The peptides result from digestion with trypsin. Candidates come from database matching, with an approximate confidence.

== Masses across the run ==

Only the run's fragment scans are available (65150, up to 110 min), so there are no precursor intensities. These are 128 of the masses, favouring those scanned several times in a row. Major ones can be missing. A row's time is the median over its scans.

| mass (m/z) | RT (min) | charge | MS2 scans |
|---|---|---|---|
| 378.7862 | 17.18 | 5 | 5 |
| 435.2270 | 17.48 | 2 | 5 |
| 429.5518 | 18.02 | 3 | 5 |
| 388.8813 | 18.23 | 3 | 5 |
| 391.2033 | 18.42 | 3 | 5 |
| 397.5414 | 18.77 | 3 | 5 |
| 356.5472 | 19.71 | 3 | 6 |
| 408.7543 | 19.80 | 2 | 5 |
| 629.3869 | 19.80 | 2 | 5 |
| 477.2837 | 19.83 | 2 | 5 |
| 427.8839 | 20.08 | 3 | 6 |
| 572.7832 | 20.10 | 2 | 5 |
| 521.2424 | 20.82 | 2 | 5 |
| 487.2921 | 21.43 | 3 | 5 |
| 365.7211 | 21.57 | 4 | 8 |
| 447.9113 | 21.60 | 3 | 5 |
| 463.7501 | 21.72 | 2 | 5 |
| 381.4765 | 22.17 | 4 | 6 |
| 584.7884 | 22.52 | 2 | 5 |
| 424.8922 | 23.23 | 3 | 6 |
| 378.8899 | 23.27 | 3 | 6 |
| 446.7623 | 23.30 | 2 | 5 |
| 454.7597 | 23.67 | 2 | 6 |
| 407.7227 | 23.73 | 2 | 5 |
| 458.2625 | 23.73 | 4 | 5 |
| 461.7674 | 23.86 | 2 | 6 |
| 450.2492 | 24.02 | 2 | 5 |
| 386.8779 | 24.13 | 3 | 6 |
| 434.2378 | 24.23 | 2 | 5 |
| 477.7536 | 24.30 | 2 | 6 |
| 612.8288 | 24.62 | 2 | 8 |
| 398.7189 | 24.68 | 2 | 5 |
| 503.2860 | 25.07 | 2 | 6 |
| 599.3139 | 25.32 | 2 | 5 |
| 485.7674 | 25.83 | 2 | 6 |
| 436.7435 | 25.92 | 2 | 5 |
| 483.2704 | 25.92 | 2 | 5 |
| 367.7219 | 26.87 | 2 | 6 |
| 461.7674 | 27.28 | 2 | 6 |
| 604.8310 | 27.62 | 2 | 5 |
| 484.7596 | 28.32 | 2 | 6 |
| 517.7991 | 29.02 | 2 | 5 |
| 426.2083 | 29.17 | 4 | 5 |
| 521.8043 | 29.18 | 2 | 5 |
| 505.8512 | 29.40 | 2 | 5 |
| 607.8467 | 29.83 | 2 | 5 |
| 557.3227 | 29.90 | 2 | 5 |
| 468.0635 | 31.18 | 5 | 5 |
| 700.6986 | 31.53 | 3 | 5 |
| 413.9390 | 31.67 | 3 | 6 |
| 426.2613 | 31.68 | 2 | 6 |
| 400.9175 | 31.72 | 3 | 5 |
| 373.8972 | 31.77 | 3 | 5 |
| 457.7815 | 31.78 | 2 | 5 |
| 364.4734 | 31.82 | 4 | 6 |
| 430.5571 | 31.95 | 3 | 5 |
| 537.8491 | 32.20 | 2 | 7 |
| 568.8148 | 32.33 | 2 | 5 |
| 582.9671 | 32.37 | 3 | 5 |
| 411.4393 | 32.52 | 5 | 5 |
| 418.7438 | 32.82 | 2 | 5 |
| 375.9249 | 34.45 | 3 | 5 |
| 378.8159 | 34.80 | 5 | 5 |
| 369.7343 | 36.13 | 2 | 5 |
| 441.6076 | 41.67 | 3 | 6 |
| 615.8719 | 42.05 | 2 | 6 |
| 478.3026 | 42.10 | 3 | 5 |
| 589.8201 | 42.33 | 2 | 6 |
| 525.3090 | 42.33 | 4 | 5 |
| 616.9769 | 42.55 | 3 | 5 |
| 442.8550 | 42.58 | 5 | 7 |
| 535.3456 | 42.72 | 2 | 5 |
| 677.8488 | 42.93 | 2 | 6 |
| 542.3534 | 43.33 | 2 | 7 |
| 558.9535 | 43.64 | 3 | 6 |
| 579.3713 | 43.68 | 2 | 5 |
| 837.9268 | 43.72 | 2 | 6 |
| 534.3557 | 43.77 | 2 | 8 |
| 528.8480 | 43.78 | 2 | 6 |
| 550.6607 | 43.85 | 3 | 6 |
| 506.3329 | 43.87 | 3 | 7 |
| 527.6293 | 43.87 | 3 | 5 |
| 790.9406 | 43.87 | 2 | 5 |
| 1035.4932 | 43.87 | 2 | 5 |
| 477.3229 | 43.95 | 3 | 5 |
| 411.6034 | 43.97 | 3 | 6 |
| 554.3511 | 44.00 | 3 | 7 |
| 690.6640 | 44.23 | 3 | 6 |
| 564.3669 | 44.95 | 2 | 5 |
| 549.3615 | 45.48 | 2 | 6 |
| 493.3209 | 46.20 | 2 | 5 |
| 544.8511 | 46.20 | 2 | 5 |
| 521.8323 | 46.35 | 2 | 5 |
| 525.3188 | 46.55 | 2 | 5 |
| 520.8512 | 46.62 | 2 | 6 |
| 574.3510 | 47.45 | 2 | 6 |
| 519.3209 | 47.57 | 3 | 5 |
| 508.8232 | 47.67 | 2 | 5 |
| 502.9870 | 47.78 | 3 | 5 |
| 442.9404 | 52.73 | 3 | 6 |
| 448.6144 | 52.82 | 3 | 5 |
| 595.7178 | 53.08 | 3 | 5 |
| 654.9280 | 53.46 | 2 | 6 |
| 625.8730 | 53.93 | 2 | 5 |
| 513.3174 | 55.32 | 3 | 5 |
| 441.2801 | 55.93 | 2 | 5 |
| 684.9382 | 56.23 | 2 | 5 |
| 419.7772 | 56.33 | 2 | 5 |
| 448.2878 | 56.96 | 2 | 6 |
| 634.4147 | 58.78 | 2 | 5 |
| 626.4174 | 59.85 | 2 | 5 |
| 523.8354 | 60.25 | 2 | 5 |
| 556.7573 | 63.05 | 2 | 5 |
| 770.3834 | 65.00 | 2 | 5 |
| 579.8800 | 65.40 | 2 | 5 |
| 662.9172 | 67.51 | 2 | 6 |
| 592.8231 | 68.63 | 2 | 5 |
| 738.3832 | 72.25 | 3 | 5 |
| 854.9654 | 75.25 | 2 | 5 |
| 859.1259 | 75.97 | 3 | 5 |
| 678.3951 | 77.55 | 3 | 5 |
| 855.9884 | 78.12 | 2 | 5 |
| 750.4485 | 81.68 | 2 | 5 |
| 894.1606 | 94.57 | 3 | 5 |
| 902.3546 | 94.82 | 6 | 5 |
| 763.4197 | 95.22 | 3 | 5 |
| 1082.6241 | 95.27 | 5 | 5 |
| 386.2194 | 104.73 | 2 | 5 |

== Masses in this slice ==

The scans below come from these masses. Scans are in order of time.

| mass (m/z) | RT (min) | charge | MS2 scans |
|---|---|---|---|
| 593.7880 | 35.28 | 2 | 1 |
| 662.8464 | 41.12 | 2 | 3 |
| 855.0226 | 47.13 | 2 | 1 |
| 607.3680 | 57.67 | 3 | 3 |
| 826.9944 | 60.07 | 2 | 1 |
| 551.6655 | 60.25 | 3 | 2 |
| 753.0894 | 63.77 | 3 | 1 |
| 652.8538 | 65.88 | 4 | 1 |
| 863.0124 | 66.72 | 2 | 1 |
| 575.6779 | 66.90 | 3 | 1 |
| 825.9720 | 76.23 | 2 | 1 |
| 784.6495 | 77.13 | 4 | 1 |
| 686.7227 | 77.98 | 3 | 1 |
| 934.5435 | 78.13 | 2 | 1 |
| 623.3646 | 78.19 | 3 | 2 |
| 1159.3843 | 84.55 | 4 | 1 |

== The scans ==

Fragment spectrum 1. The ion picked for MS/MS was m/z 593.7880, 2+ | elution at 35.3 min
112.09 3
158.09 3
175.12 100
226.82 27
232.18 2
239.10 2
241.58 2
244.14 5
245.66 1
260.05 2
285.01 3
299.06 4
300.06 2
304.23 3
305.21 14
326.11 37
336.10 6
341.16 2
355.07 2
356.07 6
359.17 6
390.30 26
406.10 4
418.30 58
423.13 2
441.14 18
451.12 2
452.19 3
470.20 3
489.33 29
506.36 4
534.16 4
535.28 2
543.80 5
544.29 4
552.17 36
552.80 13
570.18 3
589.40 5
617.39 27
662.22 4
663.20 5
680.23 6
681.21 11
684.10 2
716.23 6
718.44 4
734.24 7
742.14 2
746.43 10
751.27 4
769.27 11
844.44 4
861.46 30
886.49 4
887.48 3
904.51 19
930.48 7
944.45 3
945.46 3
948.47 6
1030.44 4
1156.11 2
First choice: [TMTpro]-IAQEDC[Trioxidation]R
Assignment confidence: high, 90%
Ions assigned: y1 175.12 | y2 326.11 | y3 441.14 | y4 570.18 | y6 769.27 | b1 418.30 | b2 489.33 | b3 617.39 | b4 746.43 | b5 861.46 | y1-17 158.09 | y3-18 423.13 | y4-18 552.17 | y5-18 680.23 | y5-17 681.21 | y6-18 751.27 | b5-17 844.44 | a1 390.30 | a3 589.40 | a4 718.44 | imm R-17 112.09 | cleaved tag 305.21

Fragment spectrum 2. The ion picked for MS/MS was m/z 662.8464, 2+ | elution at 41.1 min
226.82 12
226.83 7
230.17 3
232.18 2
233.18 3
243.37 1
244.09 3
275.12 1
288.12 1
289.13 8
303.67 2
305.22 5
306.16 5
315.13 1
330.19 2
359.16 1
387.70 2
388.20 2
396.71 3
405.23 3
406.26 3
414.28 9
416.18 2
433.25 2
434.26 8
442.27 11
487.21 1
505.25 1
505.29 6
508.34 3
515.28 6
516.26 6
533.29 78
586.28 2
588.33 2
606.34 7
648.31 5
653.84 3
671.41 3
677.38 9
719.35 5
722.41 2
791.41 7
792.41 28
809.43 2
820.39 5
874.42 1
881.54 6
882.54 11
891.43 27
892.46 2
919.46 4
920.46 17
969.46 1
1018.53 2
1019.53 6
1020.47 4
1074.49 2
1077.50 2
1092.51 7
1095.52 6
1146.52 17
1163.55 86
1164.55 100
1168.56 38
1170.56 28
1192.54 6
First choice: [TMTpro]-EATADQVMR
Assignment confidence: very high, 99%
Ions assigned: y2 306.16 | y3 405.23 | y4 533.29 | y5 648.31 | y6 719.35 | y7 820.39 | y8 891.43 | b1 434.26 | b2 505.29 | b3 606.34 | b4 677.38 | b5 792.41 | b6 920.46 | b7 1019.53 | y2-17 289.13 | y3-17 388.20 | y4-18 515.28 | y4-17 516.26 | b3-18 588.33 | a1 406.26 | a6 892.46 | p-18^2 653.84 | internal TAD 288.12 | internal ADQ 315.13 | internal ATAD 359.16 | internal TADQ 416.18 | cleaved tag 305.22

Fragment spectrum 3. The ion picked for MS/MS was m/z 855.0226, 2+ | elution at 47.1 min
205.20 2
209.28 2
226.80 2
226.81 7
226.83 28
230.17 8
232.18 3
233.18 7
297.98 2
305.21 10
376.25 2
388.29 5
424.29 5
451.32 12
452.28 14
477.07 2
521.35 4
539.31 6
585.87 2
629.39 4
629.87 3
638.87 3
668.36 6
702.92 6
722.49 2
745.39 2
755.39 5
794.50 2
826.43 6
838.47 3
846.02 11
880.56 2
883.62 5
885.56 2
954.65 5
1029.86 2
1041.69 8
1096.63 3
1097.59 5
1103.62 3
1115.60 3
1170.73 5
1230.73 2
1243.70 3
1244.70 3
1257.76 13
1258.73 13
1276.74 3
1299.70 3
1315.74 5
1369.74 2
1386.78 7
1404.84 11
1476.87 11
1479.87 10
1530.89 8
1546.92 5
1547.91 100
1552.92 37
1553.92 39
First choice: [TMTpro]-FSESAK[TMTpro]K[TMTpro]
Assignment confidence: very high, 99%
Ions assigned: y1 451.32 | y2 883.62 | y3 954.65 | y4 1041.69 | y4^2 521.35 | y5 1170.73 | y5^2 585.87 | y6 1257.76 | y6^2 629.39 | b1 452.28 | b2 539.31 | b3 668.36 | b4 755.39 | b5 826.43 | b6 1258.73 | b6^2 629.87 | a1 424.29 | a6 1230.73 | p-18^2 846.02 | cleaved tag 305.21

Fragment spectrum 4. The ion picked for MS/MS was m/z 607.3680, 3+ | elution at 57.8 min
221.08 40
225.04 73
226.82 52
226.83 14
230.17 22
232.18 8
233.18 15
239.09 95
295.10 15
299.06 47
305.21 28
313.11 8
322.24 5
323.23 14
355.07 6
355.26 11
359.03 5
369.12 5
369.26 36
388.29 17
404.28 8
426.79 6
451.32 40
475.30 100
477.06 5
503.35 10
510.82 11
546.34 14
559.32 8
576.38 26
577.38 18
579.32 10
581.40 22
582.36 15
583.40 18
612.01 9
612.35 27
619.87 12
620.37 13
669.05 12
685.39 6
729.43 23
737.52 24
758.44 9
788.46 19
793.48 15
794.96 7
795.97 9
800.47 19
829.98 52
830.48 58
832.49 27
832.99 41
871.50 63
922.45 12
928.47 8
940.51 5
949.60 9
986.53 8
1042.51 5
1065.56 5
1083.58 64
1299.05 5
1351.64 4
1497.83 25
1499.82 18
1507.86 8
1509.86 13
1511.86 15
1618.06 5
First choice: [TMTpro]-K[TMTpro]PN[Deamidated]AAFMK[TMTpro]
Assignment confidence: very high, 99%
Ions assigned: y1 451.32 | y2 582.36 | y3 729.43 | y4 800.47 | y5 871.50 | y6 986.53 | y7 1083.58 | b1 737.52 | b1^2 369.26 | b3 949.60 | b3^2 475.30 | b4^2 510.82 | b5^2 546.34 | b6^2 619.87 | b7^2 685.39 | cleaved tag 305.21 | b6^2+i 620.37

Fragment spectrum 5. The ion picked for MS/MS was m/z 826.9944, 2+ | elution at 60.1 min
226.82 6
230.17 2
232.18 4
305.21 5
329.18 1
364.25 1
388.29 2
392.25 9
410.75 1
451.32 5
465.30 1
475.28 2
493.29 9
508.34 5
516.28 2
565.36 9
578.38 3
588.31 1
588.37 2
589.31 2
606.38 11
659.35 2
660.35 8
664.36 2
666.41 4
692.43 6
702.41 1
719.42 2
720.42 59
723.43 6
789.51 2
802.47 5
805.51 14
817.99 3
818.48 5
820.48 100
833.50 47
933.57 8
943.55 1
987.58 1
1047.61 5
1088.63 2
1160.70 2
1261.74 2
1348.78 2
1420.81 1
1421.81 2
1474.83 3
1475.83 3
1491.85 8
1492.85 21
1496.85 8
First choice: [TMTpro]-STLNIPGTGGK[TMTpro]
Assignment confidence: very high, 99%
Ions assigned: y1 451.32 | y2 508.34 | y3 565.36 | y4 666.41 | y5 723.43 | y6 820.48 | y6^2 410.75 | y7 933.57 | y8 1047.61 | y9 1160.70 | y10 1261.74 | b1 392.25 | b2 493.29 | b3 606.38 | b4 720.42 | b5 833.50 | b7 987.58 | b8 1088.63 | y6-18 802.47 | b2-18 475.28 | b3-18 588.37 | b4-18 702.41 | a1 364.25 | a2 465.30 | a3 578.38 | a4 692.43 | a5 805.51 | p-18^2 817.99 | p-17^2 818.48 | internal TLN 329.18 | cleaved tag 305.21

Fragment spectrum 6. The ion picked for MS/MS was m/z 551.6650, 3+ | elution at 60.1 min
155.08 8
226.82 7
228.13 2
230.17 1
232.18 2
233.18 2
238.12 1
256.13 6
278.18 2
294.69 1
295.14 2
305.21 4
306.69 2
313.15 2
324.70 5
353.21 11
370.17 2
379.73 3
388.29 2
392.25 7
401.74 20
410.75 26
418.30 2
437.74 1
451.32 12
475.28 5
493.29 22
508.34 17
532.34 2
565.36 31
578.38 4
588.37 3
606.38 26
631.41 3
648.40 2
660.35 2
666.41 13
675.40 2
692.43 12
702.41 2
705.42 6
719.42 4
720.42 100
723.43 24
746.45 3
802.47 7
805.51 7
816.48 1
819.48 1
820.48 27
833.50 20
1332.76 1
The same neutral mass as scan 5, at another charge and at about the same time. The peaks in common include scan 5's b5, y1, y2, y3, y4, y5, y6 and y6^2.
First choice: [TMTpro]-STLNIPGTGGK[TMTpro]
Assignment confidence: very high, 99%
Ions assigned: y1 451.32 | y2 508.34 | y3 565.36 | y4 666.41 | y5 723.43 | y6 820.48 | y6^2 410.75 | b1 392.25 | b2 493.29 | b3 606.38 | b4 720.42 | b5 833.50 | y4-18 648.40 | y4-18^2 324.70 | y5-18 705.42 | y5-18^2 353.21 | y6-18 802.47 | y6-18^2 401.74 | b2-18 475.28 | b3-18 588.37 | b4-18 702.41 | b5-17 816.48 | a3 578.38 | a4 692.43 | a5 805.51 | internal PG 155.08 | internal LN 228.13 | internal PGT-18 238.12 | internal PGT 256.13 | internal PGTG 313.15 | internal PGTGG 370.17 | cleaved tag 305.21

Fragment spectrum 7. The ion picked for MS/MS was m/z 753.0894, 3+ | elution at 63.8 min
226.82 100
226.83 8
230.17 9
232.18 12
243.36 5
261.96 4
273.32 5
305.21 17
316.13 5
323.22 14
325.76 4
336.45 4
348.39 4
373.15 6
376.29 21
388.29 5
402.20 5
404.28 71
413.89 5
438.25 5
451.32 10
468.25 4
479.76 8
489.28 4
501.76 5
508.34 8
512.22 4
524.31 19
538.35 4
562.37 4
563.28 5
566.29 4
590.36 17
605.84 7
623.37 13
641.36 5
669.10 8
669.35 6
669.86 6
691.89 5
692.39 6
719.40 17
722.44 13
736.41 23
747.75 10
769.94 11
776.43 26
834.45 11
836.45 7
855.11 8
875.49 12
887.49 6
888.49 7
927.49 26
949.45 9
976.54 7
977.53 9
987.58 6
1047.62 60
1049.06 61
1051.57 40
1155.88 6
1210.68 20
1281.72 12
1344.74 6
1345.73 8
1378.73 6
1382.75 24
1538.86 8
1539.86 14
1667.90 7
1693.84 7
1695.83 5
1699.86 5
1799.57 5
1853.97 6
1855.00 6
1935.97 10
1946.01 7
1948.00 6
First choice: [TMTpro]-VWEGVTAYPQSAGK[TMTpro]R
Assignment confidence: very high, 99%
Ions assigned: y7 1047.62 | y7^2 524.31 | y8 1210.68 | y8^2 605.84 | y9 1281.72 | y9^2 641.36 | y10 1382.75 | y10^2 691.89 | y12 1538.86 | y12^2 769.94 | y13 1667.90 | y13^2 834.45 | y14 1853.97 | y14^2 927.49 | b1 404.28 | b2 590.36 | b3 719.40 | b4 776.43 | b5 875.49 | b6 976.54 | a1 376.29 | a2 562.37 | internal WEG 373.15 | cleaved tag 305.21 | y10^2+i 692.39 | y12+i 1539.86

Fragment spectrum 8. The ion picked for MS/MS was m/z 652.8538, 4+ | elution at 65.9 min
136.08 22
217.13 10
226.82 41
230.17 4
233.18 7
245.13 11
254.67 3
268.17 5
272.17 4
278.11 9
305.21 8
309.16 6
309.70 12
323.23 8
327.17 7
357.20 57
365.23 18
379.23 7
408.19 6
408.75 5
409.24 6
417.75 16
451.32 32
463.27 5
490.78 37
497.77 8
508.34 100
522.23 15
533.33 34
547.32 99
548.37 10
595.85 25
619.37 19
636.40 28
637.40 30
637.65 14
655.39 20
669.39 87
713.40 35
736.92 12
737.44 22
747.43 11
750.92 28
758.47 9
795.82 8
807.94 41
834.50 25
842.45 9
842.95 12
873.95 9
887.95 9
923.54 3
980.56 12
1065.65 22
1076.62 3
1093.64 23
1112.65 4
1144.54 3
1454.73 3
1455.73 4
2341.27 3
First choice: [TMTpro]-RHDPLGIPFYNC[Carbamidomethyl]PTQGK[TMTpro]
Assignment confidence: very high, 99%
Ions assigned: y1 451.32 | y2 508.34 | y2^2 254.67 | y3 636.40 | y4 737.44 | y5 834.50 | y5^2 417.75 | y6^2 497.77 | b3 713.40 | b3^2 357.20 | b5 923.54 | b6 980.56 | b6^2 490.78 | b7 1093.64 | b7^2 547.32 | b8^2 595.85 | b9^2 669.39 | b10^2 750.92 | b11^2 807.94 | b12^2 887.95 | y3-17 619.37 | y5-18^2 408.75 | y5-17^2 409.24 | b7-17 1076.62 | a7 1065.65 | internal PF-28 217.13 | internal PF 245.13 | internal PLG 268.17 | internal YN 278.11 | internal PTQ-18 309.16 | internal PTQ 327.17 | internal PFY 408.19 | internal PFYN 522.23 | imm Y 136.08 | cleaved tag 305.21

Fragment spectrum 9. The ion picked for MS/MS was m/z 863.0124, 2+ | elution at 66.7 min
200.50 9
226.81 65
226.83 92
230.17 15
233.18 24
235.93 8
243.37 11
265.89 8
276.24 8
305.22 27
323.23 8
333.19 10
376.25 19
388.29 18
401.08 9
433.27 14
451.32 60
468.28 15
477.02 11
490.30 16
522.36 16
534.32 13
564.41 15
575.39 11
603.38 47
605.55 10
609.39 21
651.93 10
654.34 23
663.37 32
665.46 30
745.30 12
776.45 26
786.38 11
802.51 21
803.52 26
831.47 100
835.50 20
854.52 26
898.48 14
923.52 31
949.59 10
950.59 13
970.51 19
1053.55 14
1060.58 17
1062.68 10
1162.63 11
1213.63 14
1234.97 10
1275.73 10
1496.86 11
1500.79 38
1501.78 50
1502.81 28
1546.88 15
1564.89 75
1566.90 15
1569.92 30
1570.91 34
First choice: [TMTpro]-AGTEIFHTLK[TMTpro]
Assignment confidence: very high, 99%
Ions assigned: y1 451.32 | y2 564.41 | y3 665.46 | y4 802.51 | y5 949.59 | b1 376.25 | b2 433.27 | b3 534.32 | b4 663.37 | b5 776.45 | b6 923.52 | b7 1060.58 | y8-17 1275.73 | p-17^2 854.52 | cleaved tag 305.22

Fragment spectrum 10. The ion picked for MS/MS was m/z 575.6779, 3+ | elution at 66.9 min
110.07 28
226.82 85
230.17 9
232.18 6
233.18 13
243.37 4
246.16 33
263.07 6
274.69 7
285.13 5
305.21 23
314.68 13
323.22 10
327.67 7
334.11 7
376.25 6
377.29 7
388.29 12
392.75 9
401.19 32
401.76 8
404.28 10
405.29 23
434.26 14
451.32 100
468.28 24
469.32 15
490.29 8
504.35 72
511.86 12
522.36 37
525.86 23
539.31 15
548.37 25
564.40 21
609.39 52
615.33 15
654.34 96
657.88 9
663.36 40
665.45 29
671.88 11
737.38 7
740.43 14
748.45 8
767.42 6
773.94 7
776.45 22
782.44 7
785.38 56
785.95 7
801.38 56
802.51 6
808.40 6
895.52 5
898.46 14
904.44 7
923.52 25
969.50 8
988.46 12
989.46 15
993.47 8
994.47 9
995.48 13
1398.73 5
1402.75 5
Same neutral mass as scan 9, in a different charge state and at about the same time. The peaks in common include that scan's b1, b4, b5, b6, y1, y2, y3 and y4.
First choice: [TMTpro]-AGTEIFHTLK[TMTpro]
Assignment confidence: very high, 99%
Ions assigned: y1 451.32 | y2 564.40 | y3 665.45 | y4 802.51 | y4^2 401.76 | b1 376.25 | b4 663.36 | b5 776.45 | b6 923.52 | y4-18^2 392.75 | a5 748.45 | a6 895.52 | imm H 110.07 | cleaved tag 305.21
Probably co-isolated: [TMTpro]-YADMLAM[Oxidation]SAK[TMTpro], charge 3, m/z 575.64; its peaks: y2 522.36 | b2 539.31 | y3 609.39 | b3 654.34 | b4 785.38 | b5 898.46 | b6 969.50

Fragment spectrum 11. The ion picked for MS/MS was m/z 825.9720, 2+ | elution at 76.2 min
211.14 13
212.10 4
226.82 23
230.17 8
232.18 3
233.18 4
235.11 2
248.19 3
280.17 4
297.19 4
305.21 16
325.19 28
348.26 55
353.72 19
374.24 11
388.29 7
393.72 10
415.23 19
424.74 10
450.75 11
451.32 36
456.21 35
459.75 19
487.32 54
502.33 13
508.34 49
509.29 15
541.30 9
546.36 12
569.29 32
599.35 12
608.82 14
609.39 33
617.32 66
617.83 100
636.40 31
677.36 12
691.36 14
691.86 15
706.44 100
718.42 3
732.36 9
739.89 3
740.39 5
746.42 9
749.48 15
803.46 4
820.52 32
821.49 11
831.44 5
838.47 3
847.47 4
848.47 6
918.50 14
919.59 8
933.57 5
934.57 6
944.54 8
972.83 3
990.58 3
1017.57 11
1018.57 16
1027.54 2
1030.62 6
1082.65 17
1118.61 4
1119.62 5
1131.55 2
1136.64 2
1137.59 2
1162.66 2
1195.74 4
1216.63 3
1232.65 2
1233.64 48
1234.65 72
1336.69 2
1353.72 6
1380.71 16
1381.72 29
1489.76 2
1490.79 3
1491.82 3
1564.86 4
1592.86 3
First choice: [TMTpro]-C[Trioxidation]IYVAIGQK[TMTpro]
Assignment confidence: high, 90%
Ions assigned: y1 451.32 | y3 636.40 | y4 749.48 | y5 820.52 | y6 919.59 | y7 1082.65 | y8 1195.74 | b1 456.21 | b2 569.29 | b3 732.36 | a2 541.30 | cleaved tag 305.21

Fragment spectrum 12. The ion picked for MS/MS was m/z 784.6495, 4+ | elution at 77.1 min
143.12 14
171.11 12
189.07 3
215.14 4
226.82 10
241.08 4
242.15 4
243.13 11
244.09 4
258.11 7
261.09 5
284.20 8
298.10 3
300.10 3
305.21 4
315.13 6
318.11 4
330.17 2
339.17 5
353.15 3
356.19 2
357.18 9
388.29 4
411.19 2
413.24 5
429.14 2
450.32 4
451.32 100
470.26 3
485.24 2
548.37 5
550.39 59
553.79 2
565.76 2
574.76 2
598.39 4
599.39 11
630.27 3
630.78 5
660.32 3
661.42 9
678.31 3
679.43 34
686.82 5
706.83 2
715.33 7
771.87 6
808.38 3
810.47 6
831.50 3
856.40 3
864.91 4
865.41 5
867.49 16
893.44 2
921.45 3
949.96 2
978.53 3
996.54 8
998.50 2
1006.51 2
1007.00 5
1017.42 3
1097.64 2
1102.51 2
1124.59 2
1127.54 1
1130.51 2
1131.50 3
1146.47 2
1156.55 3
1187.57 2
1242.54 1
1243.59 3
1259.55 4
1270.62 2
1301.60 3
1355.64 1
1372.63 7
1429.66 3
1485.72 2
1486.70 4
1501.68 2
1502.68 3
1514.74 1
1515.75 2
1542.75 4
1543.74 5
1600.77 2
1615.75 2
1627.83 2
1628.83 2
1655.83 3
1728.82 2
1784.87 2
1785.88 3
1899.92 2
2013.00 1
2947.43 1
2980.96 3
First choice: AVIESENSAERDQLLENLQEGMEVK[TMTpro]
Assignment confidence: very high, 99%
Ions assigned: y1 451.32 | y2 550.39 | y3 679.43 | y4 810.47 | y5 867.49 | y6 996.54 | y7 1124.59 | b2 171.11 | b3 284.20 | b4 413.24 | b12 1301.60 | b13 1429.66 | b13^2 715.33 | b14 1542.75 | b14^2 771.87 | b15 1655.83 | b16 1784.87 | b17^2 949.96 | b18^2 1006.51 | y3-18 661.42 | y6-18 978.53 | y7-18^2 553.79 | a2 143.12 | a14 1514.74 | a15 1627.83 | internal GM 189.07 | internal IE-28 215.14 | internal QL 242.15 | internal IE 243.13 | internal EN 244.09 | internal QE 258.11 | internal ME 261.09 | internal EGM-18 300.10 | internal QEG 315.13 | internal EGM 318.11 | internal IES 330.17 | internal NLQ 356.19 | internal DQL 357.18 | internal DQLL 470.26 | internal ENLQ 485.24 | cleaved tag 305.21 | b18^2+i 1007.00 | a14+i 1515.75 | b14+i 1543.74 | a15+i 1628.83 | b16+i 1785.88

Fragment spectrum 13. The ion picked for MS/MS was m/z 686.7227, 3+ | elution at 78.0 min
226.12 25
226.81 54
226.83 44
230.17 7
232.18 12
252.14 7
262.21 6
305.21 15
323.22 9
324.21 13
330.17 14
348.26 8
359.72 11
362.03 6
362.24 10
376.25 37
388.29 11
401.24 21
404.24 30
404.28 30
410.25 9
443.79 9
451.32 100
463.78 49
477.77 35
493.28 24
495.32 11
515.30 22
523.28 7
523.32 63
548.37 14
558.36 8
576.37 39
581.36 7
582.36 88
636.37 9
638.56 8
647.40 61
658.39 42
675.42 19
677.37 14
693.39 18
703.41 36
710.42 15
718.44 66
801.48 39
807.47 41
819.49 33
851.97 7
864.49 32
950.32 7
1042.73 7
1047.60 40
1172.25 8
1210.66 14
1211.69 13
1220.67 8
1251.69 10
First choice: [TMTpro]-VTAAATLDFGPQMK[TMTpro]
Assignment confidence: very high, 99%
Ions assigned: y1 451.32 | y2 582.36 | y3 710.42 | y4 807.47 | y4^2 404.24 | y5 864.49 | b1 404.28 | b3 576.37 | b4 647.40 | b5 718.44 | b6 819.49 | b8 1047.60 | b10 1251.69 | y3-17 693.39 | b3-18 558.36 | b6-18 801.48 | a3 548.37 | internal PQ 226.12 | internal TLD 330.17 | cleaved tag 305.21

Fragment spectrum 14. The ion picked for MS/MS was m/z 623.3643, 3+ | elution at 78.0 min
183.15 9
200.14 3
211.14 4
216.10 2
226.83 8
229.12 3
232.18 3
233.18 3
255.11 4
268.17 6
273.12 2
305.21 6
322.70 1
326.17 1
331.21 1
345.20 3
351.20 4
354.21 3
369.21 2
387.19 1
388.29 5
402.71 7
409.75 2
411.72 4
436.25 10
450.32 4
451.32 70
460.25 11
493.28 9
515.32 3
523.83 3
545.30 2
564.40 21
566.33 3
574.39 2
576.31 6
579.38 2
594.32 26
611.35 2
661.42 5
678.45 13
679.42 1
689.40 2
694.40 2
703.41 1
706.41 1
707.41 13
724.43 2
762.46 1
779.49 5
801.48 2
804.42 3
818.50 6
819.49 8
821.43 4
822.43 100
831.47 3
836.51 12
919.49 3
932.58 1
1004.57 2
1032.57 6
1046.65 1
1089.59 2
First choice: [TMTpro]-MGTLDPLGTNIK[TMTpro]
Assignment confidence: very high, 99%
Ions assigned: y1 451.32 | y2 564.40 | y3 678.45 | y4 779.49 | y5 836.51 | y7 1046.65 | y7^2 523.83 | b1 436.25 | b2 493.28 | b3 594.32 | b4 707.41 | b5 822.43 | b6 919.49 | b7 1032.57 | b8 1089.59 | y3-17 661.42 | y4-17 762.46 | y5-18 818.50 | y5-17 819.49 | y5-18^2 409.75 | y6-17 932.58 | y7-17^2 515.32 | b3-18 576.31 | b4-18 689.40 | b5-18 804.42 | a3 566.33 | a4 679.42 | a7 1004.57 | internal PL-28 183.15 | internal PL 211.14 | internal TN 216.10 | internal LD 229.12 | internal GTN-18 255.11 | internal PLG 268.17 | internal GTN 273.12 | internal LDP 326.17 | internal PLGT 369.21 | internal GTLD 387.19 | cleaved tag 305.21

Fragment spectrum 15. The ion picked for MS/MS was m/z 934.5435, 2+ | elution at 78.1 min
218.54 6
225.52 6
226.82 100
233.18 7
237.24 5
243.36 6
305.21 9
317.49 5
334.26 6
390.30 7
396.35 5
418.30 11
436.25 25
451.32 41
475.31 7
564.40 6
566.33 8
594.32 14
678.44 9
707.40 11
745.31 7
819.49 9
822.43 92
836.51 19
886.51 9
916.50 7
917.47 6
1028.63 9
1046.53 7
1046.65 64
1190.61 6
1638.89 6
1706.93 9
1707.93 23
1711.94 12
The same neutral mass as scan 14, at another charge and at about the same time. Recurring here: scan 14's b3, b4, b5, y1, y2, y3, y5 and y7.
First choice: [TMTpro]-MGTLDPLGTNIK[TMTpro]
Assignment confidence: very high, 99%
Ions assigned: y1 451.32 | y2 564.40 | y3 678.44 | y5 836.51 | y7 1046.65 | b1 436.25 | b3 594.32 | b4 707.40 | b5 822.43 | y5-17 819.49 | y7-18 1028.63 | a3 566.33 | cleaved tag 305.21

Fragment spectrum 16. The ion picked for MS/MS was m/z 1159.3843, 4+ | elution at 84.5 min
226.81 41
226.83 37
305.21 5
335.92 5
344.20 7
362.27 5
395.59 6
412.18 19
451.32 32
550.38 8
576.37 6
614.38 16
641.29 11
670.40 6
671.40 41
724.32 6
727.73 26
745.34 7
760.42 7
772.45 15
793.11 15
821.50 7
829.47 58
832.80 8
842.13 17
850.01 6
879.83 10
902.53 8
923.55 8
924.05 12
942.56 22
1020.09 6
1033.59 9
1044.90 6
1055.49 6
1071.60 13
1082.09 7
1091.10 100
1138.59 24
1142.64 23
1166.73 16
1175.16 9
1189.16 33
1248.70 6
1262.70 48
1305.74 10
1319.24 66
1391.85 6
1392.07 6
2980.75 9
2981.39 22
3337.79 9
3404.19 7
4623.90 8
First choice: [TMTpro]-GTIASK[TMTpro]PAGLHGFGYDPVFIPEGQTQTLAELGTGYK[TMTpro] at M+1
Assignment confidence: very high, 98%
Ions assigned: y1 451.32 | y2 614.38 | y3 671.40 | y4 772.45 | y5 829.47 | y6 942.56 | y7 1071.60 | y8 1142.64 | b3 576.37 | b6 1166.73 | b9 1391.85 | b11^2 821.50 | b12^2 850.01 | b13^2 923.55 | b15^2 1033.59 | b16^2 1091.10 | b16^3 727.73 | b18^2 1189.16 | b18^3 793.11 | b19^2 1262.70 | b19^3 842.13 | b20^2 1319.24 | b20^3 879.83 | b16-18^2 1082.09 | internal PVF 344.20 | internal PEGQ 412.18 | internal PEGQTQ 641.29 | cleaved tag 305.21 | b13^2+i 924.05

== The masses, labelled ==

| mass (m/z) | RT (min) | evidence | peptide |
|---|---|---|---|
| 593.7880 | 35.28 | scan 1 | [TMTpro]-IAQEDC[Trioxidation]R |
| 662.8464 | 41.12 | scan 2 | [TMTpro]-EATADQVMR |
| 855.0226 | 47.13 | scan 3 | [TMTpro]-FSESAK[TMTpro]K[TMTpro] |
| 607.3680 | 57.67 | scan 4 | [TMTpro]-K[TMTpro]PN[Deamidated]AAFMK[TMTpro] |
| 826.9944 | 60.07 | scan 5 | [TMTpro]-STLNIPGTGGK[TMTpro] |
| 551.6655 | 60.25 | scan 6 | [TMTpro]-STLNIPGTGGK[TMTpro] |
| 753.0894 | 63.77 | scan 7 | [TMTpro]-VWEGVTAYPQSAGK[TMTpro]R |
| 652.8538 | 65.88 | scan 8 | [TMTpro]-RHDPLGIPFYNC[Carbamidomethyl]PTQGK[TMTpro] |
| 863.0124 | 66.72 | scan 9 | [TMTpro]-AGTEIFHTLK[TMTpro] |
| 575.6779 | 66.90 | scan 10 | [TMTpro]-AGTEIFHTLK[TMTpro] |
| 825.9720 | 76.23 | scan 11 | [TMTpro]-C[Trioxidation]IYVAIGQK[TMTpro] |
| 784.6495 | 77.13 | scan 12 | AVIESENSAERDQLLENLQEGMEVK[TMTpro] |
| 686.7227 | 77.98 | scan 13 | [TMTpro]-VTAAATLDFGPQMK[TMTpro] |
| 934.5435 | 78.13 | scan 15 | [TMTpro]-MGTLDPLGTNIK[TMTpro] |
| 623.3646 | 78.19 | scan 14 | [TMTpro]-MGTLDPLGTNIK[TMTpro] |
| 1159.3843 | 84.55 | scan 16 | [TMTpro]-GTIASK[TMTpro]PAGLHGFGYDPVFIPEGQTQTLAELGTGYK[TMTpro] at M+1 |